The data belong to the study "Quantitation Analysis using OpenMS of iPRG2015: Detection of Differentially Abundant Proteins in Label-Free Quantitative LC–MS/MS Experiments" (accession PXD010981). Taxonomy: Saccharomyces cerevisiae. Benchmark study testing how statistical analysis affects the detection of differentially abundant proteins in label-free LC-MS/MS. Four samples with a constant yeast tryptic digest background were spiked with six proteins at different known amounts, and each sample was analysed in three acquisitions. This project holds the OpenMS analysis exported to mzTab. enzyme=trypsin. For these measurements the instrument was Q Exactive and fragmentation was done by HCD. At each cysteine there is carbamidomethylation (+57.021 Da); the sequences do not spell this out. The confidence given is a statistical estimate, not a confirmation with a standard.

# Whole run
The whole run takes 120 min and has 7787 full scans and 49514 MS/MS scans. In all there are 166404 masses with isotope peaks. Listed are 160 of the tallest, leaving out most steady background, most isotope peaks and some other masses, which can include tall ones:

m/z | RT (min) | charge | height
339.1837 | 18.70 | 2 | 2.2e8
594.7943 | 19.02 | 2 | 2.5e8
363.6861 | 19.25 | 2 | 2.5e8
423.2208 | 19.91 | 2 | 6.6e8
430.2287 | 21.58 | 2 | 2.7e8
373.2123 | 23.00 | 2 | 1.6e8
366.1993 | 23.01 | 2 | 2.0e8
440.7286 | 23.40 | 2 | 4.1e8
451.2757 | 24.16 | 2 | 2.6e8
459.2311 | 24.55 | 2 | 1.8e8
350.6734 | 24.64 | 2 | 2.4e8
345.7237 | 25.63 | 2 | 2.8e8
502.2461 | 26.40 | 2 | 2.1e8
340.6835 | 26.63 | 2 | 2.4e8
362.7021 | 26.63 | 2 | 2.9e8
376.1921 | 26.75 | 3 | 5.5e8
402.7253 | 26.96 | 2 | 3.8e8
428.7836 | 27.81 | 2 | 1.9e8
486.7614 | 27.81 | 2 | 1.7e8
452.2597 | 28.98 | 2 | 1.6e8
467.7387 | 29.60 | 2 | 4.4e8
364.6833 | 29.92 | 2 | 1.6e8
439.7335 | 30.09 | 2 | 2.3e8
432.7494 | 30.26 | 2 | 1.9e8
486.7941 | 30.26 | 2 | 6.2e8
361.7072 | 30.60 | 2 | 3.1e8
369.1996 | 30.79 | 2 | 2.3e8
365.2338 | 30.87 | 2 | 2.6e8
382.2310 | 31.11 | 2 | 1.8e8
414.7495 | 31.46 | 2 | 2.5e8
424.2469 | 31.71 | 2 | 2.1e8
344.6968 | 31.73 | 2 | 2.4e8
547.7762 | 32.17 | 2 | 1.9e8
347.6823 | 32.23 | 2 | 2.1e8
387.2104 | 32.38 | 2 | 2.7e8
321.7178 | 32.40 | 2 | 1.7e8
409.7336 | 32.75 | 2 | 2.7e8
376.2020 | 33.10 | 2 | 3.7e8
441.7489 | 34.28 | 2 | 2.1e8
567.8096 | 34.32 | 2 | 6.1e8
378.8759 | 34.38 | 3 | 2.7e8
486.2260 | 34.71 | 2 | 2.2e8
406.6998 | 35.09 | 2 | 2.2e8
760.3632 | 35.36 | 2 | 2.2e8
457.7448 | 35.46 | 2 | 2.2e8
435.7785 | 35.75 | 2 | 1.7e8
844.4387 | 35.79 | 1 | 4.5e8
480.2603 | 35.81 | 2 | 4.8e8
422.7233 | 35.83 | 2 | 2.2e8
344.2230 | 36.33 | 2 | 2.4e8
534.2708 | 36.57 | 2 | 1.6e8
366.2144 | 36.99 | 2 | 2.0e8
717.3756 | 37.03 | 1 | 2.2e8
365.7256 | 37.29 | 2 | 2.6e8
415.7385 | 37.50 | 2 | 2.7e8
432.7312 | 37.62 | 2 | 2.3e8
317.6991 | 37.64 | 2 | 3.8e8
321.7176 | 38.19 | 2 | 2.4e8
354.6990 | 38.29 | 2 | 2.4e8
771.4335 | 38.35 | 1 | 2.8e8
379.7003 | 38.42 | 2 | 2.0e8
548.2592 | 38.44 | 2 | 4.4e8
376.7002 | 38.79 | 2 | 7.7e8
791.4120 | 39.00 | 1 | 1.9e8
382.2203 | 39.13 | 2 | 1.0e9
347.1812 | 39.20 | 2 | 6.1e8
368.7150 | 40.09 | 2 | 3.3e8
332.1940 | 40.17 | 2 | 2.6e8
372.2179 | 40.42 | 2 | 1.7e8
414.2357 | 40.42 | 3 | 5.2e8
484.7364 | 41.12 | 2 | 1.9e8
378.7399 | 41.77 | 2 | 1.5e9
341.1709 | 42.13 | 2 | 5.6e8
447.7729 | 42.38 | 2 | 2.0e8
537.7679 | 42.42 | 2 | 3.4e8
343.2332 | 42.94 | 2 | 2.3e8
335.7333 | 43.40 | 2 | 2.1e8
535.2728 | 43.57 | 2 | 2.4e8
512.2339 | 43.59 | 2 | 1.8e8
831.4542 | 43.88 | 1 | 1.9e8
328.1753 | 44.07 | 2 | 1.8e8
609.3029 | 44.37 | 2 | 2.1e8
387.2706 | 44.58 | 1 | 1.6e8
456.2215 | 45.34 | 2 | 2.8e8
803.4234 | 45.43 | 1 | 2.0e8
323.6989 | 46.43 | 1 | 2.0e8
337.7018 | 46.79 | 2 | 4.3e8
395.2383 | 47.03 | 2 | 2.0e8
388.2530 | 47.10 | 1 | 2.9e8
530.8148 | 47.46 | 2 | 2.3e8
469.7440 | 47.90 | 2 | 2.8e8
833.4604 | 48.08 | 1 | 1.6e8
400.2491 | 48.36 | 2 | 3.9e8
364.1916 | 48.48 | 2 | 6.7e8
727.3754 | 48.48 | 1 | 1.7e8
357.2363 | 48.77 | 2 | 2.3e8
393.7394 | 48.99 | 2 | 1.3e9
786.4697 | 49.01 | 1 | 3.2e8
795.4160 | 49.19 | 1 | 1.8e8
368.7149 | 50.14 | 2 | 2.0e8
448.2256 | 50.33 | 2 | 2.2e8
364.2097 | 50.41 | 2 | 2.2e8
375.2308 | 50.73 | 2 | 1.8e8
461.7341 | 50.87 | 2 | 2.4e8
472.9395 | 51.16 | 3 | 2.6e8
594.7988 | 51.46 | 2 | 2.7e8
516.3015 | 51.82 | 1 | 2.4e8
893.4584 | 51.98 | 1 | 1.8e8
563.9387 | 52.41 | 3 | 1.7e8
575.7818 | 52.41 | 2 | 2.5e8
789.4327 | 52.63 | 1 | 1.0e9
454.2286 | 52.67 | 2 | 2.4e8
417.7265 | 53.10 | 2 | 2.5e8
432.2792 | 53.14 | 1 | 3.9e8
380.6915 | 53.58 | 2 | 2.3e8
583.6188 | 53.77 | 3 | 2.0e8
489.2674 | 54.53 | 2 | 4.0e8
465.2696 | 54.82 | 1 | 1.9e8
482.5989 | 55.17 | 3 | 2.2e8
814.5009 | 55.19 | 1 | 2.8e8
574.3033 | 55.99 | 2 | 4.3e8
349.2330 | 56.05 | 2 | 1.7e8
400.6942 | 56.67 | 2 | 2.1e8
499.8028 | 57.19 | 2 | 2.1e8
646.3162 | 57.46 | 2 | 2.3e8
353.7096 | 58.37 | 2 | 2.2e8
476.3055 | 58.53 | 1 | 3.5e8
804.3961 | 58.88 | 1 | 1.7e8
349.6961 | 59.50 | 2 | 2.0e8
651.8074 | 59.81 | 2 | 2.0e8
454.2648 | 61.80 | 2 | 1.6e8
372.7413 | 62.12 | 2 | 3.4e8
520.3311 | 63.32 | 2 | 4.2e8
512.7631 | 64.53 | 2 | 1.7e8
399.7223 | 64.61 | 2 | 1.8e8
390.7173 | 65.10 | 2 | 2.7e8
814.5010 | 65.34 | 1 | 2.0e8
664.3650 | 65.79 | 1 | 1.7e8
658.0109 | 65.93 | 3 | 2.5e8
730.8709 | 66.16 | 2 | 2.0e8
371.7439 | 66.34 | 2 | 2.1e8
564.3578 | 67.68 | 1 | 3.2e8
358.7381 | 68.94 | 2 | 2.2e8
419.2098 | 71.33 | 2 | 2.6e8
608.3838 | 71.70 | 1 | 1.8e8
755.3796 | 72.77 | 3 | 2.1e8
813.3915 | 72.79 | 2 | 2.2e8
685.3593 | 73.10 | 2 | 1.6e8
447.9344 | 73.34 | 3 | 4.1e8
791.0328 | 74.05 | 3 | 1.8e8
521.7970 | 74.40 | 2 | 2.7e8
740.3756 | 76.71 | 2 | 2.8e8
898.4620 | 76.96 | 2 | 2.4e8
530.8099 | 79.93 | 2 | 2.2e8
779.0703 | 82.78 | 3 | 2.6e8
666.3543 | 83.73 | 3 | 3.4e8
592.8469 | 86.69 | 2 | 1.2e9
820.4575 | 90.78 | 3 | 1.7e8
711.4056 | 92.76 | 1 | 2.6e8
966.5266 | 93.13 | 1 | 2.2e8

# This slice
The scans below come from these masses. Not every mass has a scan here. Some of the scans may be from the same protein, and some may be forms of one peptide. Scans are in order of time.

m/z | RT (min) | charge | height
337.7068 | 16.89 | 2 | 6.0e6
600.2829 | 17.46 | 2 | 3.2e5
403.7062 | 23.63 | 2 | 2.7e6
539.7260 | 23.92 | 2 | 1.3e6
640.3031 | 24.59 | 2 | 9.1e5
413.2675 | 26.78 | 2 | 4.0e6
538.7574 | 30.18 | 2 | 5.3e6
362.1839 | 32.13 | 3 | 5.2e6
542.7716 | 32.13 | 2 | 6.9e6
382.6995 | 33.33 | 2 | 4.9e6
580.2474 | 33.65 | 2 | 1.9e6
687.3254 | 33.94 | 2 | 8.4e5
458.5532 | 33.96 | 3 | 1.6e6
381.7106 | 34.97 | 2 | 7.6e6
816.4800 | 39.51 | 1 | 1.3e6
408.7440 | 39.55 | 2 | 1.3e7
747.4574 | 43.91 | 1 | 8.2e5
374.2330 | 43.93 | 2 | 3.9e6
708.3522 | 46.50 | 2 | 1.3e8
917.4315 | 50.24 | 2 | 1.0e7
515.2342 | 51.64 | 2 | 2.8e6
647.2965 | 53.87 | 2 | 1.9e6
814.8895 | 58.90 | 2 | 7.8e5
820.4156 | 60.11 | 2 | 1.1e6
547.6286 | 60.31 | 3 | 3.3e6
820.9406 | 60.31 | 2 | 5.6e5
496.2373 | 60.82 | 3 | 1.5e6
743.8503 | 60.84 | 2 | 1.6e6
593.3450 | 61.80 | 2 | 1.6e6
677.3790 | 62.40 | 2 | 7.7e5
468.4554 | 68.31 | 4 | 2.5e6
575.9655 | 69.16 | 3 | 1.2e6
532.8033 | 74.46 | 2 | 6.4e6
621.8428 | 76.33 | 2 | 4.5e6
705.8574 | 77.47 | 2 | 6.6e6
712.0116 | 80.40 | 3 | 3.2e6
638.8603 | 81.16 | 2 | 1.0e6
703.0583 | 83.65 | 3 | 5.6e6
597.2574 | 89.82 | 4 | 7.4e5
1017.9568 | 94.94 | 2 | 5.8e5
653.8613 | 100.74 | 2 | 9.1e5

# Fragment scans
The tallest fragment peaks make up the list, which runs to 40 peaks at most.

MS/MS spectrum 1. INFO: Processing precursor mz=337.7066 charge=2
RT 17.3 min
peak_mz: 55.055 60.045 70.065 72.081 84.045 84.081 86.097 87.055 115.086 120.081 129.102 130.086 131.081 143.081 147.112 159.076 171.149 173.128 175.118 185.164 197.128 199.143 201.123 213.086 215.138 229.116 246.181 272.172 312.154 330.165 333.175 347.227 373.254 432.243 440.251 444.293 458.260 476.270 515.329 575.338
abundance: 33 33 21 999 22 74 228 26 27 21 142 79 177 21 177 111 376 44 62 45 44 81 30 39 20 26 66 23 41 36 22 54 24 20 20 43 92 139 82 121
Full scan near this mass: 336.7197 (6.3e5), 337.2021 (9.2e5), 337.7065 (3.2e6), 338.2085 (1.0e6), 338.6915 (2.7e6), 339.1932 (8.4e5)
Interpreted peaks: -
Best match: no peptide assigned

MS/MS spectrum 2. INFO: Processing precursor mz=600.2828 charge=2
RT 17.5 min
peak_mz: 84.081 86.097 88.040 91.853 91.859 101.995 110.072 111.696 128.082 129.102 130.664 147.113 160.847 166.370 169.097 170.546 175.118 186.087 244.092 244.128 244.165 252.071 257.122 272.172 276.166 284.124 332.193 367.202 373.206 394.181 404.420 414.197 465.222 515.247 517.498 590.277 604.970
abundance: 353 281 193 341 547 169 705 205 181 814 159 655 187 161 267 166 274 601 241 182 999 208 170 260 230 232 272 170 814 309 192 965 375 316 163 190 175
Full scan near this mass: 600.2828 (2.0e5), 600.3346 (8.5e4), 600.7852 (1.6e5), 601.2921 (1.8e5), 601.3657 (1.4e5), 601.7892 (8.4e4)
Interpreted peaks: -
Best match: no confident match

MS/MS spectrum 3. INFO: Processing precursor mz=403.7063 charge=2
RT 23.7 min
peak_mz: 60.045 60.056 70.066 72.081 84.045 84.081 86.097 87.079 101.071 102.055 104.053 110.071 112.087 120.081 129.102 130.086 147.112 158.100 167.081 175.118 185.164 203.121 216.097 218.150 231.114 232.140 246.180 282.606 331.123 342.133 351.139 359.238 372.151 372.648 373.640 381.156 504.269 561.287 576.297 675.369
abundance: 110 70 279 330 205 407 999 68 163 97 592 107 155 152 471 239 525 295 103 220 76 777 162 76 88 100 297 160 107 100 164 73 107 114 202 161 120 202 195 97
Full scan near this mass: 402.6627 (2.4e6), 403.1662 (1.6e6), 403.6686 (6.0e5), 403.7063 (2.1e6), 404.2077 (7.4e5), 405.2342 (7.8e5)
Interpreted peaks:
147.112 → y1
246.180 → y2
576.297 → y5
675.369 → y6
231.114 → b2
129.102 → y1-H2O
130.086 → y1-NH3
203.121 → a2
331.123 → internal-NTD
72.081 → immonium V
84.081 → immonium K-NH3
104.053 → immonium M
Best match: MVNTDVK [high, 95%]

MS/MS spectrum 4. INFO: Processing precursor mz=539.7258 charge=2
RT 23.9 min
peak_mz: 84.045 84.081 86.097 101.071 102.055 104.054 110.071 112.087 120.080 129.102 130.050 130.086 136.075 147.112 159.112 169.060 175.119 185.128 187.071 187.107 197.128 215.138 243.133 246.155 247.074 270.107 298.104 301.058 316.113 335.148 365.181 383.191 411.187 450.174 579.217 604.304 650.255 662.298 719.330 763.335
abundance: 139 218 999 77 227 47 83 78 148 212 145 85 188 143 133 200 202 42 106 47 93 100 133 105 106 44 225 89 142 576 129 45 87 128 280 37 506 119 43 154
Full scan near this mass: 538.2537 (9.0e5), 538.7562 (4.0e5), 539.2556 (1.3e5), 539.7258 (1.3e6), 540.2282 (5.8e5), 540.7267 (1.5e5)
Interpreted peaks:
175.119 → y1
335.148 → y2
450.174 → y3
579.217 → y4
650.255 → y5
763.335 → y6
187.071 → b2
316.113 → b3
169.060 → b2-H2O
298.104 → b3-H2O
411.187 → b4-H2O
102.055 → a1
185.128 → internal-LA
215.138 → internal-EL-CO
243.133 → internal-EL
84.045 → immonium E-H2O
86.097 → immonium L/I
112.087 → immonium R-NH3
Best match: EGELAEDCR [very high, 99%]

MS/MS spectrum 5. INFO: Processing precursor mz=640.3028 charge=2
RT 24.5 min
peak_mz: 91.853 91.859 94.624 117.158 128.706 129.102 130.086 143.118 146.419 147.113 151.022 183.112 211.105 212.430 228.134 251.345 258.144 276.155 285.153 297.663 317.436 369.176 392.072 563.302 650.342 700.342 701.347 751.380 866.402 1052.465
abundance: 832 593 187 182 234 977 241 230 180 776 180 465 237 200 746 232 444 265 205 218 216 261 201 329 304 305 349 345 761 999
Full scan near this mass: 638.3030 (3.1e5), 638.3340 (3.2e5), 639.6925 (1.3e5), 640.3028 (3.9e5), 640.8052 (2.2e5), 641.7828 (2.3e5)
Interpreted peaks:
147.113 → y1
276.155 → y2
563.302 → y5
650.342 → y6
751.380 → y7
866.402 → y8
1052.465 → y10
228.134 → b2
285.153 → b3
129.102 → y1-H2O
130.086 → y1-NH3
258.144 → y2-H2O
211.105 → b2-NH3
Best match: LNGEDTSSTVEK [very high, 99%]

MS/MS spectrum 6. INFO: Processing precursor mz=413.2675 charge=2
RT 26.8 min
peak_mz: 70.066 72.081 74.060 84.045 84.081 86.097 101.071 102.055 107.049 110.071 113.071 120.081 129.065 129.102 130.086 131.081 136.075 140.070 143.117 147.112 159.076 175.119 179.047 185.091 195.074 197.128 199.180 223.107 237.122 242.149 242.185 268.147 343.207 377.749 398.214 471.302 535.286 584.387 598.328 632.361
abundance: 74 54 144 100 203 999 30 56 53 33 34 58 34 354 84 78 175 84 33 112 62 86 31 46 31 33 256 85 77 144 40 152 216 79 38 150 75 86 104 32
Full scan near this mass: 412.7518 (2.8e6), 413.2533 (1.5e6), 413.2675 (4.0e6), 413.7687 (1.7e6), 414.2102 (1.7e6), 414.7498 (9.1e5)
Interpreted peaks:
175.119 → y1
343.207 → y3
471.302 → y4
584.387 → y5
377.749 → y7(2+)
129.065 → b2
242.149 → b3
101.071 → a2
242.185 → internal-LK
70.066 → immonium P
84.081 → immonium K-NH3
86.097 → immonium L/I
Best match: AGLLKPAR [very high, 99%]

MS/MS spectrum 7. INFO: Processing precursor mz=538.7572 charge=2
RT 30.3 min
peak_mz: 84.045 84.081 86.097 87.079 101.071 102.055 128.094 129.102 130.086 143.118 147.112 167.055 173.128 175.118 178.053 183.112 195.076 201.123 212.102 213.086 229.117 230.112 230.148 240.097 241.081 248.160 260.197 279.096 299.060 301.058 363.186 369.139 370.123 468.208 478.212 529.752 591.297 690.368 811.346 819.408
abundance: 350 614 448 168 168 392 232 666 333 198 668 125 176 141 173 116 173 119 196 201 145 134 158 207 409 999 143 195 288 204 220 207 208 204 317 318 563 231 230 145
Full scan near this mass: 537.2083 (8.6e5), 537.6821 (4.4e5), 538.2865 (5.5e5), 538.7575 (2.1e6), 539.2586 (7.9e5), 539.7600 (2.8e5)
Interpreted peaks:
147.112 → y1
248.160 → y2
363.186 → y3
478.212 → y4
591.297 → y5
690.368 → y6
819.408 → y7
129.102 → y1-H2O
130.086 → y1-NH3
230.148 → y2-H2O
240.097 → b2-H2O
241.081 → b2-NH3
369.139 → b3-H2O
370.123 → b3-NH3
468.208 → b4-H2O
811.346 → b7-H2O
101.071 → a1
230.112 → a2
529.752 → precursor-H2O(2+)
201.123 → internal-EV-CO
229.117 → internal-EV
84.045 → immonium E-H2O
84.081 → immonium K-NH3
86.097 → immonium L/I
102.055 → immonium E
Best match: QEEVLDDTK [very high, 99%]

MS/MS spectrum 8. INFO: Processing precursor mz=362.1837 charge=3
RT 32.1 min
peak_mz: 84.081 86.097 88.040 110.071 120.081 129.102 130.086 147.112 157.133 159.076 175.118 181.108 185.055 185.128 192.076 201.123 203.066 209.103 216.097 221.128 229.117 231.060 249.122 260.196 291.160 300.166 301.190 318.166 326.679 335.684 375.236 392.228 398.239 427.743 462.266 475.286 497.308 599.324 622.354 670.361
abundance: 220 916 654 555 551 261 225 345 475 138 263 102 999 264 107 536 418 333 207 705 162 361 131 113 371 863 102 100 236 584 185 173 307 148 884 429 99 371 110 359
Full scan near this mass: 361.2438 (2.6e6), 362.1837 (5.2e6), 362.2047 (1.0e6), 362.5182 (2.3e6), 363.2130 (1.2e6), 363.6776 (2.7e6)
Interpreted peaks:
175.118 → y1
375.236 → y3
462.266 → y4
599.324 → y5
300.166 → y5(2+)
670.361 → y6
335.684 → y6(2+)
392.228 → y7(2+)
427.743 → y8(2+)
231.060 → b2
291.160 → y5-H2O(2+)
326.679 → y6-H2O(2+)
88.040 → a1
203.066 → a2
157.133 → internal-AL-CO
181.108 → internal-AH-CO
185.128 → internal-AL
201.123 → internal-SI
209.103 → internal-AH
86.097 → immonium L/I
110.071 → immonium H
Best match: DDALAHSSIR [very high, 99%]

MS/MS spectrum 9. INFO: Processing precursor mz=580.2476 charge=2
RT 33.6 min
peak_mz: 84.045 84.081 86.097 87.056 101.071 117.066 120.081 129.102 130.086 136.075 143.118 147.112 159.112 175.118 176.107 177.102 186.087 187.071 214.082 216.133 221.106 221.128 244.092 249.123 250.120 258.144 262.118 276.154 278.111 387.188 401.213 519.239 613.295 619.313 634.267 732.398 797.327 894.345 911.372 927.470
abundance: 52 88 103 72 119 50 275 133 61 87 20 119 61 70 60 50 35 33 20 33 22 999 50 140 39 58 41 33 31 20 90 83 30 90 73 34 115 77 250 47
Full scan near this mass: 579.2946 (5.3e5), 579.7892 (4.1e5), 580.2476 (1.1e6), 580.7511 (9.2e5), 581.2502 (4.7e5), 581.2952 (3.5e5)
Interpreted peaks:
147.112 → y1
276.154 → y2
519.239 → y4
634.267 → y5
797.327 → y6
911.372 → y7
249.123 → b2
129.102 → y1-H2O
130.086 → y1-NH3
258.144 → y2-H2O
387.188 → y3-H2O
894.345 → y7-NH3
221.128 → a2
244.092 → internal-NE
250.120 → internal-NY-CO
262.118 → internal-FN
278.111 → internal-NY
84.045 → immonium E-H2O
84.081 → immonium K-NH3
87.056 → immonium N
120.081 → immonium F
136.075 → immonium Y
Best match: TFNYDNEEK [very high, 99%]

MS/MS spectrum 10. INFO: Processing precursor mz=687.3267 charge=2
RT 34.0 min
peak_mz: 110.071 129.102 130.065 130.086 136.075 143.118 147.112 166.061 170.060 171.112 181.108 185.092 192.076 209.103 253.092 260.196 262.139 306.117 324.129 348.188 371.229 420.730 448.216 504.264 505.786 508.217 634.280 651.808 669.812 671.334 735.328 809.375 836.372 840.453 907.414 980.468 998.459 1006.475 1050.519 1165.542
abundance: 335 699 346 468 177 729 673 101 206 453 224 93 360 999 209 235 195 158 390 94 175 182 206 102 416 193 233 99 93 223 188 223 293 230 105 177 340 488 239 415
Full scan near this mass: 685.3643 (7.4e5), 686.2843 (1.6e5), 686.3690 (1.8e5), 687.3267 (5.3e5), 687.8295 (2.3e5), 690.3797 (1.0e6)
Interpreted peaks:
147.112 → y1
348.188 → y3
508.217 → y4
809.375 → y7
1050.519 → y10
1165.542 → y11
651.808 → y12(2+)
209.103 → b2
324.129 → b3
129.102 → y1-H2O
130.086 → y1-NH3
306.117 → b3-H2O
181.108 → a2
110.071 → immonium H
Best match: AHDAGISTLCSNK [very high, 99%]

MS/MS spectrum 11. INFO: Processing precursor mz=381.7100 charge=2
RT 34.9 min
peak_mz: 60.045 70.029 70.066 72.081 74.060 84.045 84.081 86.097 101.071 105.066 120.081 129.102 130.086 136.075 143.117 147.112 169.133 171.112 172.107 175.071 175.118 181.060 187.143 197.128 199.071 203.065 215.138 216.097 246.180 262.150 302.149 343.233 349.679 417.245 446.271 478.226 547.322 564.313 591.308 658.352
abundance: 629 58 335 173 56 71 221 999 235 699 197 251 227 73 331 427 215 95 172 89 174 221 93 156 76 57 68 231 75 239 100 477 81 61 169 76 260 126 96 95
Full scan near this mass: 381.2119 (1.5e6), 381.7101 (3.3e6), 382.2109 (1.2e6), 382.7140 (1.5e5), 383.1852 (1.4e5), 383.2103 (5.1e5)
Interpreted peaks:
147.112 → y1
246.180 → y2
343.233 → y3
547.322 → y5
216.097 → b2
129.102 → y1-H2O
130.086 → y1-NH3
658.352 → y6-NH3
199.071 → b2-NH3
60.045 → a1
302.149 → internal-GFP
70.066 → immonium P
72.081 → immonium V
84.045 → immonium Q-NH3
84.081 → immonium K-NH3
101.071 → immonium Q
120.081 → immonium F
Best match: SQGFPVK [very high, 98%]

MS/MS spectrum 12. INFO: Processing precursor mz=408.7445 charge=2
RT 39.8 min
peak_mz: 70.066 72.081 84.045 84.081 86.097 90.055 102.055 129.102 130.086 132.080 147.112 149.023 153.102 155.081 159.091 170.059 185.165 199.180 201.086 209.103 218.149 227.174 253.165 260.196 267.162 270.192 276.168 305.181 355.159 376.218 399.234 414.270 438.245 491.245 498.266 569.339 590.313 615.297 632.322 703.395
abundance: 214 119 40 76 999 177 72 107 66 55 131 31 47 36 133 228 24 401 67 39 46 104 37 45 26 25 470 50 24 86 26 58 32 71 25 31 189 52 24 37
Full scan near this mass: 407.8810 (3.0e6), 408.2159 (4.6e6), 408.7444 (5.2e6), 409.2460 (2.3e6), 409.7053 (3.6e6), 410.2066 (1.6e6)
Interpreted peaks:
147.112 → y1
218.149 → y2
305.181 → y3
376.218 → y4
491.245 → y5
590.313 → y6
703.395 → y7
227.174 → b2
129.102 → y1-H2O
130.086 → y1-NH3
199.180 → a2
72.081 → immonium V
84.081 → immonium K-NH3
86.097 → immonium L/I
Best match: LLVDASAK [very high, 99%]

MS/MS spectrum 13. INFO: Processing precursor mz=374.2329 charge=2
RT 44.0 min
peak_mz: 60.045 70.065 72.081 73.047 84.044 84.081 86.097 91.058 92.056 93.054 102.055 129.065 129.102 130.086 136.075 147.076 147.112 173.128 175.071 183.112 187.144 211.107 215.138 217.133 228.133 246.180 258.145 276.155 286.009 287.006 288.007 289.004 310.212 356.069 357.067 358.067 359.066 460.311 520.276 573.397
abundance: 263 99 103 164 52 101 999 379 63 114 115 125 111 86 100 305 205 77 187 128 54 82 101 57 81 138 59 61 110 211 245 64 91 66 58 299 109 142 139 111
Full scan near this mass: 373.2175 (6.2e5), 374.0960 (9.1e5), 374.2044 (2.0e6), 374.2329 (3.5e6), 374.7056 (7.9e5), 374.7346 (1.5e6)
Interpreted peaks:
147.112 → y1
246.180 → y2
460.311 → y4
573.397 → y5
175.071 → b2
129.102 → y1-H2O
130.086 → y1-NH3
60.045 → a1
147.076 → a2
187.144 → internal-LT-CO
215.138 → internal-LT
72.081 → immonium V
84.081 → immonium K-NH3
86.097 → immonium L/I
Best match: SSLTLVK [high, 95%]

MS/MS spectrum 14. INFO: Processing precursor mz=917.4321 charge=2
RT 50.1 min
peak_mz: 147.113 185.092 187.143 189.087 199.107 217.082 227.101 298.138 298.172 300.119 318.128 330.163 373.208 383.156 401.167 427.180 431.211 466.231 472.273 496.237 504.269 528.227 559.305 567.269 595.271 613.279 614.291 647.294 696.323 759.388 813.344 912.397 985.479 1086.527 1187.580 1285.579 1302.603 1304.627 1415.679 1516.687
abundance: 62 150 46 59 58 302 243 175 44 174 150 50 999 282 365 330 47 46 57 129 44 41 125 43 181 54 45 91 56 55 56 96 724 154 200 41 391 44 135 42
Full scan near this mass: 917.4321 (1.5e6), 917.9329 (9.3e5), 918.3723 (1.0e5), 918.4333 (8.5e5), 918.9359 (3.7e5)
Interpreted peaks:
147.113 → y1
373.208 → y3
472.273 → y4
559.305 → y5
759.388 → y7
985.479 → y9
1086.527 → y10
1187.580 → y11
1302.603 → y12
1415.679 → y13
217.082 → b2
318.128 → b3
647.294 → b6
1285.579 → y12-NH3
300.119 → b3-H2O
401.167 → b4-H2O
189.087 → a2
199.107 → internal-TP
227.101 → internal-PE
298.138 → internal-PEA
330.163 → internal-TLD
427.180 → internal-PEAE
431.211 → internal-TTLD
613.279 → internal-PEAESV
Best match: SETTLDTTPEAESVPEK [very high, 99%]

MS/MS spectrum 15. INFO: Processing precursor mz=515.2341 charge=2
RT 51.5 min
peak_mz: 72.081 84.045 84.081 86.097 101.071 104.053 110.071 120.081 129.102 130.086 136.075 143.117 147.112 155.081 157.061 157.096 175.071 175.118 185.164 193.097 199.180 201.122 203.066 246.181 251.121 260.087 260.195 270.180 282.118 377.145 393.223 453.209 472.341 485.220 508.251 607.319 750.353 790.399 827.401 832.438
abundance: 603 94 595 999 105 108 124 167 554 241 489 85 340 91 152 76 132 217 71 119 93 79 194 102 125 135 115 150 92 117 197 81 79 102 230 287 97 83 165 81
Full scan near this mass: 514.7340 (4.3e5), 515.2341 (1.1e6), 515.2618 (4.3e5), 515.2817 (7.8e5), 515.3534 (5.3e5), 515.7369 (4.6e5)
Interpreted peaks:
175.118 → y1
393.223 → y3
508.251 → y4
607.319 → y5
827.401 → y7
203.066 → b2
260.087 → b3
175.071 → a2
72.081 → immonium V
120.081 → immonium F
136.075 → immonium Y
Best match: SDGYVDFAR [very high, 99%]

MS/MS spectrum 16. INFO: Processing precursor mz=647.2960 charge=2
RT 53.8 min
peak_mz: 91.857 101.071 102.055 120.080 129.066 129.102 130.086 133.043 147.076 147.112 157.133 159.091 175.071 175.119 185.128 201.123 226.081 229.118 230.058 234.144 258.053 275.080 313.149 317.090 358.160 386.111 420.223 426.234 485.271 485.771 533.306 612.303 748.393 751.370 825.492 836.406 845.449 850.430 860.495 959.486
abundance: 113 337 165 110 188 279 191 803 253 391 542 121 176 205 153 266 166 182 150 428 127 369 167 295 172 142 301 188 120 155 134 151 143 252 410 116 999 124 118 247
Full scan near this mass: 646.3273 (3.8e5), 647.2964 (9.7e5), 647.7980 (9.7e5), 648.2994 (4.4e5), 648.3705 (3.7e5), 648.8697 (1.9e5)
Interpreted peaks:
147.112 → y1
234.144 → y2
420.223 → y3
533.306 → y4
748.393 → y6
845.449 → y7
959.486 → y8
175.071 → b2
129.102 → y1-H2O
130.086 → y1-NH3
317.090 → b3-H2O
147.076 → a2
313.149 → internal-NPT
426.234 → internal-PTNL
133.043 → immonium C(cam)
159.091 → immonium W
Best match: SSCNPTNLWSK [very high, 99%]

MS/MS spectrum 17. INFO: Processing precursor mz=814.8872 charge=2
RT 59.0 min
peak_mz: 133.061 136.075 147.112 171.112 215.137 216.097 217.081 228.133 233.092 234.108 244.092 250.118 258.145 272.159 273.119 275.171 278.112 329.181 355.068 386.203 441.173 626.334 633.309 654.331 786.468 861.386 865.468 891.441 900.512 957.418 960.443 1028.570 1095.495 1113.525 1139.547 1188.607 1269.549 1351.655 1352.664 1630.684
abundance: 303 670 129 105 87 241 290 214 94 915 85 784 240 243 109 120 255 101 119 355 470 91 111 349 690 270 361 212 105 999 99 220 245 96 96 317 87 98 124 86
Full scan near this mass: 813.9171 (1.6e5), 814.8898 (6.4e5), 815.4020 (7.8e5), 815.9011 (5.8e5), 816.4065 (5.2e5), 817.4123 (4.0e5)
Interpreted peaks:
147.112 → y1
275.171 → y2
786.468 → y7
900.512 → y8
1028.570 → y9
1188.607 → y10
1351.655 → y11
278.112 → b2
441.173 → b3
258.145 → y2-NH3
250.118 → a2
136.075 → immonium Y
1352.664 → y11 isotope
Best match: NYYCQNPSTLIQK [very high, 99%]

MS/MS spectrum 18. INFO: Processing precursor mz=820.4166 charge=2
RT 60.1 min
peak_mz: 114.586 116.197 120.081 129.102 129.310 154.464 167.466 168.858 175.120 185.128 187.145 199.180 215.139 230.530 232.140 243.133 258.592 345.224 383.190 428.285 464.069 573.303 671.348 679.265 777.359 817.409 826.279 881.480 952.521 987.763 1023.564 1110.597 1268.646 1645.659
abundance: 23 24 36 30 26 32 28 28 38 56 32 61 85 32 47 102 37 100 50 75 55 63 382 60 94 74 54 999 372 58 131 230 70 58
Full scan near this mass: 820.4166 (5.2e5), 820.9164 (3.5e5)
Interpreted peaks:
175.120 → y1
232.140 → y2
345.224 → y3
671.348 → y6
881.480 → y8
952.521 → y9
1023.564 → y10
1110.597 → y11
1268.646 → y13
243.133 → b2
215.139 → a2
Best match: LEESASAAPIPNDIGR [very high, 99%]

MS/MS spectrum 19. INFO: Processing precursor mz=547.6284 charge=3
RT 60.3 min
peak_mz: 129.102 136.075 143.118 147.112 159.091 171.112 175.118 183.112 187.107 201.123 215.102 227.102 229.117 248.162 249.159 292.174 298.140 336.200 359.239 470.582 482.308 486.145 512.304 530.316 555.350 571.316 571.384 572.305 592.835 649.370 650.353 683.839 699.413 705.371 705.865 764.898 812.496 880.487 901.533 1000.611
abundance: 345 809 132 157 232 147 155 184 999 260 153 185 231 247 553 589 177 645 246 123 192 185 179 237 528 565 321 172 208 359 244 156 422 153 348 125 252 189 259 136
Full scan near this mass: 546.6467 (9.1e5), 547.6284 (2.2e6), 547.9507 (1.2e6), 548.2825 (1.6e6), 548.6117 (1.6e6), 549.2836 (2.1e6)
Interpreted peaks:
175.118 → y1
359.239 → y3
571.316 → y5
699.413 → y6
812.496 → y7
592.835 → y11(2+)
215.102 → b2
705.371 → y13-NH3(2+)
187.107 → a2
Best match: DVQNGSDLIKPDAIR [high, 90%]; else LDDPEAVSKDPLLTK [very low, 5%]

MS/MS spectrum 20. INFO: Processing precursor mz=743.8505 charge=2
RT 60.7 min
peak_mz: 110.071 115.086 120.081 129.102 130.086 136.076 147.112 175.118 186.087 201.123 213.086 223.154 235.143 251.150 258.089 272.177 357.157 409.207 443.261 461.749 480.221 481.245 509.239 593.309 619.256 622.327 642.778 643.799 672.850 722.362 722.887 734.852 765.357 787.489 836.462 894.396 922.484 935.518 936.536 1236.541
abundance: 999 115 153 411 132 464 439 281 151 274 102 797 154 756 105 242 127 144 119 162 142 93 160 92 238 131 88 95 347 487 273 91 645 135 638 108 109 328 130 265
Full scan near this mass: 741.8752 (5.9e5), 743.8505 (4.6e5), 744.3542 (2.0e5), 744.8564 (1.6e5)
Interpreted peaks:
147.112 → y1
409.207 → y3
765.357 → y6
894.396 → y7
1236.541 → y10
251.150 → b2
480.221 → b4
593.309 → b5
129.102 → y1-H2O
130.086 → y1-NH3
223.154 → a2
734.852 → precursor-H2O(2+)
258.089 → internal-PC
357.157 → internal-PCV
619.256 → internal-PCVFD
110.071 → immonium H
120.081 → immonium F
Best match: HLNDIEPCVFDK [very high, 99%]

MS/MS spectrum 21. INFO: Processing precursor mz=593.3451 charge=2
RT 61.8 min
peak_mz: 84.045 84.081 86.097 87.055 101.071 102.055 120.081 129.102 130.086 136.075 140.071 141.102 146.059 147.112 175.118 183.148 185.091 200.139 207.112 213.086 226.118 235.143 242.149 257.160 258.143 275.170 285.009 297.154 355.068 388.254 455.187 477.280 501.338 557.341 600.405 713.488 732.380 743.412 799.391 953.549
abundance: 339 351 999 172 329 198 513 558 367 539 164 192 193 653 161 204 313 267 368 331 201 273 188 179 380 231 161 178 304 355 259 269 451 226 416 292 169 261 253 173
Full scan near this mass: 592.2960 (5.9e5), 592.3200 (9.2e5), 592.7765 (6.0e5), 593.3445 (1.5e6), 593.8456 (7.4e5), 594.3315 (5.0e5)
Interpreted peaks:
147.112 → y1
275.170 → y2
388.254 → y3
501.338 → y4
600.405 → y5
713.488 → y6
129.102 → y1-H2O
130.086 → y1-NH3
257.160 → y2-H2O
258.143 → y2-NH3
213.086 → b2-H2O
455.187 → b4-H2O
102.055 → a1
84.045 → immonium E-H2O
84.081 → immonium K-NH3
86.097 → immonium L/I
87.055 → immonium N
101.071 → immonium Q
Best match: ETNQLVLLQK [very high, 99%]

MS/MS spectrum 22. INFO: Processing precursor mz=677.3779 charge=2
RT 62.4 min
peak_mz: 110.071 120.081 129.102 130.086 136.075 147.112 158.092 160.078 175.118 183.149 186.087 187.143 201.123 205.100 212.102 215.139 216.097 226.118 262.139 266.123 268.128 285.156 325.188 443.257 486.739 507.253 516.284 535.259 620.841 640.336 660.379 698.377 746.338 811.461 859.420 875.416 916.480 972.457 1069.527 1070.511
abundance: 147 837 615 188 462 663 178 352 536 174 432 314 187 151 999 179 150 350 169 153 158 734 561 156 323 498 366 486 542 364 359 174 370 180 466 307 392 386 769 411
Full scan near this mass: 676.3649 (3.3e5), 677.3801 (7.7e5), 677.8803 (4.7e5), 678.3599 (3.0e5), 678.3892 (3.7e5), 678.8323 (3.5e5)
Interpreted peaks:
147.112 → y1
262.139 → y2
640.336 → y5
916.480 → y7
620.841 → y10(2+)
325.188 → b3
129.102 → y1-H2O
130.086 → y1-NH3
183.149 → a2
110.071 → immonium H
136.075 → immonium Y
Best match: IPNIYLHQIDK [very high, 99%]

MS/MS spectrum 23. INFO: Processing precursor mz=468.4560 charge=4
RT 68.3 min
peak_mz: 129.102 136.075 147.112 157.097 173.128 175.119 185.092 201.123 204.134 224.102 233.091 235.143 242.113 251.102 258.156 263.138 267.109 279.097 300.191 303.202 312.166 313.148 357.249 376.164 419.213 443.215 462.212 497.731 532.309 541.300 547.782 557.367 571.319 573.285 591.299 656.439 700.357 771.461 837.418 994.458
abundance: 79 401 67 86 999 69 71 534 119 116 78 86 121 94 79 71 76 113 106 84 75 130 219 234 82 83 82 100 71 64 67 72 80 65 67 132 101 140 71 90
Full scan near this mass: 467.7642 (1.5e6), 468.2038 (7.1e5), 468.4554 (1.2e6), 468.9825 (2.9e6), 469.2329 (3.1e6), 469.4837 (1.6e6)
Interpreted peaks: -
Best match: unidentified

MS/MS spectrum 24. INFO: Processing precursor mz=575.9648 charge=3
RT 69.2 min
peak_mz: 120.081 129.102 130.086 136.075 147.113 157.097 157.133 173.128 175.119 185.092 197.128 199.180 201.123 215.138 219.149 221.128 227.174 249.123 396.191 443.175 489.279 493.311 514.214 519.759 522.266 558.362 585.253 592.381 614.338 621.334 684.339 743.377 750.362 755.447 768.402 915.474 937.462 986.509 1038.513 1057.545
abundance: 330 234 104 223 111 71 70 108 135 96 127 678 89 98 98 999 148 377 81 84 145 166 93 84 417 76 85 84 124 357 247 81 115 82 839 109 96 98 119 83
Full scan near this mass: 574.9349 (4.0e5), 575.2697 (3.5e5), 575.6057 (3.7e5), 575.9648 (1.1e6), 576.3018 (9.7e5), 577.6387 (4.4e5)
Interpreted peaks:
147.113 → y1
493.311 → y4
592.381 → y5
755.447 → y6
915.474 → y7
986.509 → y8
1057.545 → y9
750.362 → y13(2+)
227.174 → b2
129.102 → y1-H2O
130.086 → y1-NH3
199.180 → a2
443.175 → internal-PSEE
514.214 → internal-PSEEA
585.253 → internal-PSEEAA
120.081 → immonium F
136.075 → immonium Y
Best match: LLPSEEAACYVAFKK [very high, 99%]

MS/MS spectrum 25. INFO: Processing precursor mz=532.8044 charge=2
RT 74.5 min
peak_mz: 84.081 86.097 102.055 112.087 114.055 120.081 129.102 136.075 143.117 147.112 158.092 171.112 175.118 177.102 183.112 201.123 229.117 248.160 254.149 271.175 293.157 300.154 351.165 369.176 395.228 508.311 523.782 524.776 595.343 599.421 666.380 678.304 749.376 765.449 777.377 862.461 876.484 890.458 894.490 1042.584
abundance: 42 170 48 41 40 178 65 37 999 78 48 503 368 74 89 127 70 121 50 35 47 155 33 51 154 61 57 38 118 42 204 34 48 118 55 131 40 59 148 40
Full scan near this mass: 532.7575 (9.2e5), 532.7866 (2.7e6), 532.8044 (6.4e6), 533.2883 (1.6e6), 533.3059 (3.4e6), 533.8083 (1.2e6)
Interpreted peaks:
147.112 → y1
248.160 → y2
395.228 → y3
508.311 → y4
595.343 → y5
666.380 → y6
765.449 → y7
894.490 → y8
171.112 → b2
300.154 → b3
129.102 → y1-H2O
876.484 → y8-H2O
143.117 → a2
183.112 → internal-SL-H2O
201.123 → internal-SL
229.117 → internal-VE
84.081 → immonium K-NH3
86.097 → immonium L/I
102.055 → immonium E
120.081 → immonium F
Best match: AVEVASLFTK [high, 90%]

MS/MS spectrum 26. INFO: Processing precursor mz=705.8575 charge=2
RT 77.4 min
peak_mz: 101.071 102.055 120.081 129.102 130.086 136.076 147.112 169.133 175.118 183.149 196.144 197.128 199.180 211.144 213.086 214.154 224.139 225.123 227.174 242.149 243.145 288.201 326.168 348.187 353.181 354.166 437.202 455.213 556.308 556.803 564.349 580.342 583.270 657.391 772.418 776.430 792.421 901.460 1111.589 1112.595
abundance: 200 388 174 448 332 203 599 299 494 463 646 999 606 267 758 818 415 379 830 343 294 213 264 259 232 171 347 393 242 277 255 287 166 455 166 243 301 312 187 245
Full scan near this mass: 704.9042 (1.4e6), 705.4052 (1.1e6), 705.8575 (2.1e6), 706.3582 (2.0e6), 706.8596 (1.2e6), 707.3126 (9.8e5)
Interpreted peaks: -
Best match: none found

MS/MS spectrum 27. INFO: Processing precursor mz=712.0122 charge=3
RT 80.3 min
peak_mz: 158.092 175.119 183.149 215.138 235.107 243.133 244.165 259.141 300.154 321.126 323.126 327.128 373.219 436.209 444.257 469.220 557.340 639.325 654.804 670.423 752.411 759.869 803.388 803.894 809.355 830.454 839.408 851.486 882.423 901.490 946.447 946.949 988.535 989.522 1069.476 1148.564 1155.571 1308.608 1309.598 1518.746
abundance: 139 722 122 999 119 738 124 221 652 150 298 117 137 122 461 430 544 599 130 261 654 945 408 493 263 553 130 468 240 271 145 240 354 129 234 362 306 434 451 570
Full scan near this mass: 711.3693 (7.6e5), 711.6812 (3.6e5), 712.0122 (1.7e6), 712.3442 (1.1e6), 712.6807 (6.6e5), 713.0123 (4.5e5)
Interpreted peaks:
175.119 → y1
469.220 → y3
639.325 → y5
752.411 → y6
851.486 → y7
988.535 → y8
1148.564 → y9
1308.608 → y10
654.804 → y10(2+)
1518.746 → y12
759.869 → y12(2+)
803.388 → y13(2+)
882.423 → y15(2+)
946.447 → y17(2+)
243.133 → b2
300.154 → b3
158.092 → y1-NH3
215.138 → a2
803.894 → y13(2+) isotope
946.949 → y17(2+) isotope
Best match: IEGASASPICCHVLGIYMR [very high, 99%]

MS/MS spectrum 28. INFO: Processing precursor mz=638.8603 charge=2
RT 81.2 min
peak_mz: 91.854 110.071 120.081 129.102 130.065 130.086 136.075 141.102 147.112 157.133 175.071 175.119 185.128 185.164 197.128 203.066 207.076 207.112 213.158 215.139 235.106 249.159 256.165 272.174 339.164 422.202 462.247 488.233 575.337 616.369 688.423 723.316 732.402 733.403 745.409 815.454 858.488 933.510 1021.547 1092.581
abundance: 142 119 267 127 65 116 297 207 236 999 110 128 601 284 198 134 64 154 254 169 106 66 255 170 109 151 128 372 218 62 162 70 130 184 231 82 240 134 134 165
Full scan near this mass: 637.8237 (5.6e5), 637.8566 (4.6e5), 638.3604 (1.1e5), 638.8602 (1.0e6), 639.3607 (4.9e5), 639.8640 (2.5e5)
Interpreted peaks:
147.112 → y1
616.369 → y5
745.409 → y6
858.488 → y7
1021.547 → y8
1092.581 → y9
185.128 → b2
256.165 → b3
129.102 → y1-H2O
130.086 → y1-NH3
157.133 → a2
207.112 → internal-AY-CO
235.106 → internal-AY
136.075 → immonium Y
Best match: AIAYIEENLLK [very high, 99%]

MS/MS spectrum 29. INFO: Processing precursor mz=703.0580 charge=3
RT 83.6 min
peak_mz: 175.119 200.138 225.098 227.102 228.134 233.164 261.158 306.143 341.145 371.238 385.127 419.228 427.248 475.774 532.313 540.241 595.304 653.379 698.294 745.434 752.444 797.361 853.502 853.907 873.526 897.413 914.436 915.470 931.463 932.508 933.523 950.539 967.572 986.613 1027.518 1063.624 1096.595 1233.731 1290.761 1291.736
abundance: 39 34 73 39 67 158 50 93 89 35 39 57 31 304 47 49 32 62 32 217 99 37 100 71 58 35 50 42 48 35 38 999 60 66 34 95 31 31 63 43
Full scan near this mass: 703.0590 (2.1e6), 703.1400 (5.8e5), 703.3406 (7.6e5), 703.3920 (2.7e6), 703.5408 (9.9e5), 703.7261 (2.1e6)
Interpreted peaks: -
Best match: no reliable match

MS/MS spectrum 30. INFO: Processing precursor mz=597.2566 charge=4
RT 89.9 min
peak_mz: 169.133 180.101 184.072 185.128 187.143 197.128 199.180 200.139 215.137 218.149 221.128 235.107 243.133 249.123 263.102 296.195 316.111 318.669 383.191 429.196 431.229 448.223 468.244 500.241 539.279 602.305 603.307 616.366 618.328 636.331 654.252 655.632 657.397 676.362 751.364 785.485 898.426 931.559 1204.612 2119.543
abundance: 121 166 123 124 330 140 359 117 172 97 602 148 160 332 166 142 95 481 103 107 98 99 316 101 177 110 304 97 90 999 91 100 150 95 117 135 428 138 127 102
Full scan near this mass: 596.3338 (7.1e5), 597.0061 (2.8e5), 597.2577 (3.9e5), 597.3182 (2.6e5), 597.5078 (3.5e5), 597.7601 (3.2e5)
Interpreted peaks: -
Best match: none found

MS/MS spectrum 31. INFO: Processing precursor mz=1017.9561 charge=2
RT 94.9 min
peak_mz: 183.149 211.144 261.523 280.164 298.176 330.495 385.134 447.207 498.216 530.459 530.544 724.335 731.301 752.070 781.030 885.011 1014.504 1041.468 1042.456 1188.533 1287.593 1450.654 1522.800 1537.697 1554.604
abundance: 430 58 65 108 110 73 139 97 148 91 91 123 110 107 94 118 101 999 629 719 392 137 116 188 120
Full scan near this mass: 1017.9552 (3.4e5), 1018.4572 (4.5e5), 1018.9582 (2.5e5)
Interpreted peaks:
724.335 → y6
1041.468 → y9
1188.533 → y10
1287.593 → y11
1450.654 → y12
1537.697 → y13
385.134 → b4
498.216 → b5
183.149 → internal-PI-CO
211.144 → internal-PI
280.164 → internal-PIS-H2O
298.176 → internal-PIS
Best match: DGDPISYVFPGYSTTEMR [high, 90%]

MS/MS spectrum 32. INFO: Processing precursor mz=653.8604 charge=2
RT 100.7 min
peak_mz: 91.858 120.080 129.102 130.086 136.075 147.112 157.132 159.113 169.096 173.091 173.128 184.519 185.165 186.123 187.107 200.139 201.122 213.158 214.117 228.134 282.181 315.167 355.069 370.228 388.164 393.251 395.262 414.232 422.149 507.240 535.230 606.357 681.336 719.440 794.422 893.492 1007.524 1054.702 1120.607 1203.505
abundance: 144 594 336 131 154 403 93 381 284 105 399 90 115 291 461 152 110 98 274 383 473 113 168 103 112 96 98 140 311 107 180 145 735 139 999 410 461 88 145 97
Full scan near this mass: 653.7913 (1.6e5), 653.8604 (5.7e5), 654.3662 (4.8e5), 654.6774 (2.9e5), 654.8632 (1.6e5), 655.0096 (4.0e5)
Interpreted peaks:
147.112 → y1
681.336 → y5
794.422 → y6
893.492 → y7
1007.524 → y8
1120.607 → y9
187.107 → b2
414.232 → b4
129.102 → y1-H2O
130.086 → y1-NH3
169.096 → b2-H2O
282.181 → b3-H2O
159.113 → a2
173.128 → internal-SL-CO
185.165 → internal-VL-CO
186.123 → internal-NV-CO
200.139 → internal-LN-CO
201.122 → internal-SL
213.158 → internal-VL
214.117 → internal-NV
228.134 → internal-LN
315.167 → internal-SLN
388.164 → internal-LCN
422.149 → internal-CNF
535.230 → internal-LCNF
120.080 → immonium F
Best match: VSLNVLCNFIK [very high, 99%]

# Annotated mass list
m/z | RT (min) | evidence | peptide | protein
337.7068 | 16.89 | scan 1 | unknown | -
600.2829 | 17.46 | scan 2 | unknown | -
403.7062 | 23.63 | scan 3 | MVNTDVK | MTC1
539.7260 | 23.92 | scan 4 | EGELAEDCR | TRM9
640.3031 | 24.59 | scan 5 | LNGEDTSSTVEK | CCL1
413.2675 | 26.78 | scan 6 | AGLLKPAR | ALB1
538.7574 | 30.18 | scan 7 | QEEVLDDTK | RBL2
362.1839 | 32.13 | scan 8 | DDALAHSSIR | NFS1
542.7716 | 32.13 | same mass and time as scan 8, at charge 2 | DDALAHSSIR | NFS1
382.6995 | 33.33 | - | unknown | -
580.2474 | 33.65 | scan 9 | TFNYDNEEK | SEG1
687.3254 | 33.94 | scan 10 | AHDAGISTLCSNK | PWP1
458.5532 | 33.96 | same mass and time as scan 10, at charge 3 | AHDAGISTLCSNK | PWP1
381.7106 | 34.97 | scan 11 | SQGFPVK | MTC1
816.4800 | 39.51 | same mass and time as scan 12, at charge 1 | LLVDASAK | ALB1
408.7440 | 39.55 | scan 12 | LLVDASAK | ALB1
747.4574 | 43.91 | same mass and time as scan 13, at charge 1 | SSLTLVK | ALB1
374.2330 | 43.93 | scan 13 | SSLTLVK | ALB1
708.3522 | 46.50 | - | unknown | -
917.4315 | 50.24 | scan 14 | SETTLDTTPEAESVPEK | SEC21
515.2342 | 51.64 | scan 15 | SDGYVDFAR | EPS1
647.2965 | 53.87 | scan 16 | SSCNPTNLWSK | DOT6
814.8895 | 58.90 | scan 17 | NYYCQNPSTLIQK | CCL1
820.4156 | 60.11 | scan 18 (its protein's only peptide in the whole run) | LEESASAAPIPNDIGR | HIR2 (rests on one peptide)
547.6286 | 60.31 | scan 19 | DVQNGSDLIKPDAIR | SEC21
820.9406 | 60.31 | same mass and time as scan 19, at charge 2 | DVQNGSDLIKPDAIR | SEC21
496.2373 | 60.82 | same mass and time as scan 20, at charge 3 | HLNDIEPCVFDK | NAT1
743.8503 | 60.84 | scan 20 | HLNDIEPCVFDK | NAT1
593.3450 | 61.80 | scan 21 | ETNQLVLLQK | NUP188
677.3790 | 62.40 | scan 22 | IPNIYLHQIDK | EPS1
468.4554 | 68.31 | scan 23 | unknown | -
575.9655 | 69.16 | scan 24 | LLPSEEAACYVAFKK | SEC21
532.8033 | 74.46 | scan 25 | AVEVASLFTK | NAT1
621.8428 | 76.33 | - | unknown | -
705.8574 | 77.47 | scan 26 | unknown | -
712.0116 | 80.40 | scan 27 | IEGASASPICCHVLGIYMR | NAT1
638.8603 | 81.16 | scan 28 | AIAYIEENLLK | CCL1
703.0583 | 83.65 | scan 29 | unknown | -
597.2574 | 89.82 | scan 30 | unknown | -
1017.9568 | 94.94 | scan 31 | DGDPISYVFPGYSTTEMR | EPS1
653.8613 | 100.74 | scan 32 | VSLNVLCNFIK | LOS1

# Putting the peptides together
- Scans 3 and 11: 2 peptides of Maintenance of telomere capping protein 1 (MTC1, P47018). These scans cover residues 28-34 and 398-404 of its 478 residues.
- Scans 5, 17 and 28: 3 peptides of Cyclin CCL1 (CCL1, P37366). These scans cover residues 76-86, 361-373 and 378-389 of its 393 residues.
- Scans 6, 12 and 13: 3 peptides of Ribosome biogenesis protein ALB1 (ALB1, P47019). These scans cover residues 33-40, 109-116 and 138-144 of its 175 residues.
- Scans 14, 19 and 24: 3 peptides of Coatomer subunit gamma (SEC21, P32074). These scans cover residues 109-123, 631-647 and 759-773 of its 935 residues.
- Scans 15, 22 and 31: 3 peptides of ER-retained PMA1-suppressing protein 1 (EPS1, P40557). These scans cover residues 281-289, 356-366 and 415-432 of its 701 residues.
- Scans 20, 25 and 27: 3 peptides of N-terminal acetyltransferase A complex subunit NAT1 (NAT1, P12945). These scans cover residues 84-102, 229-240 and 471-480 of its 854 residues.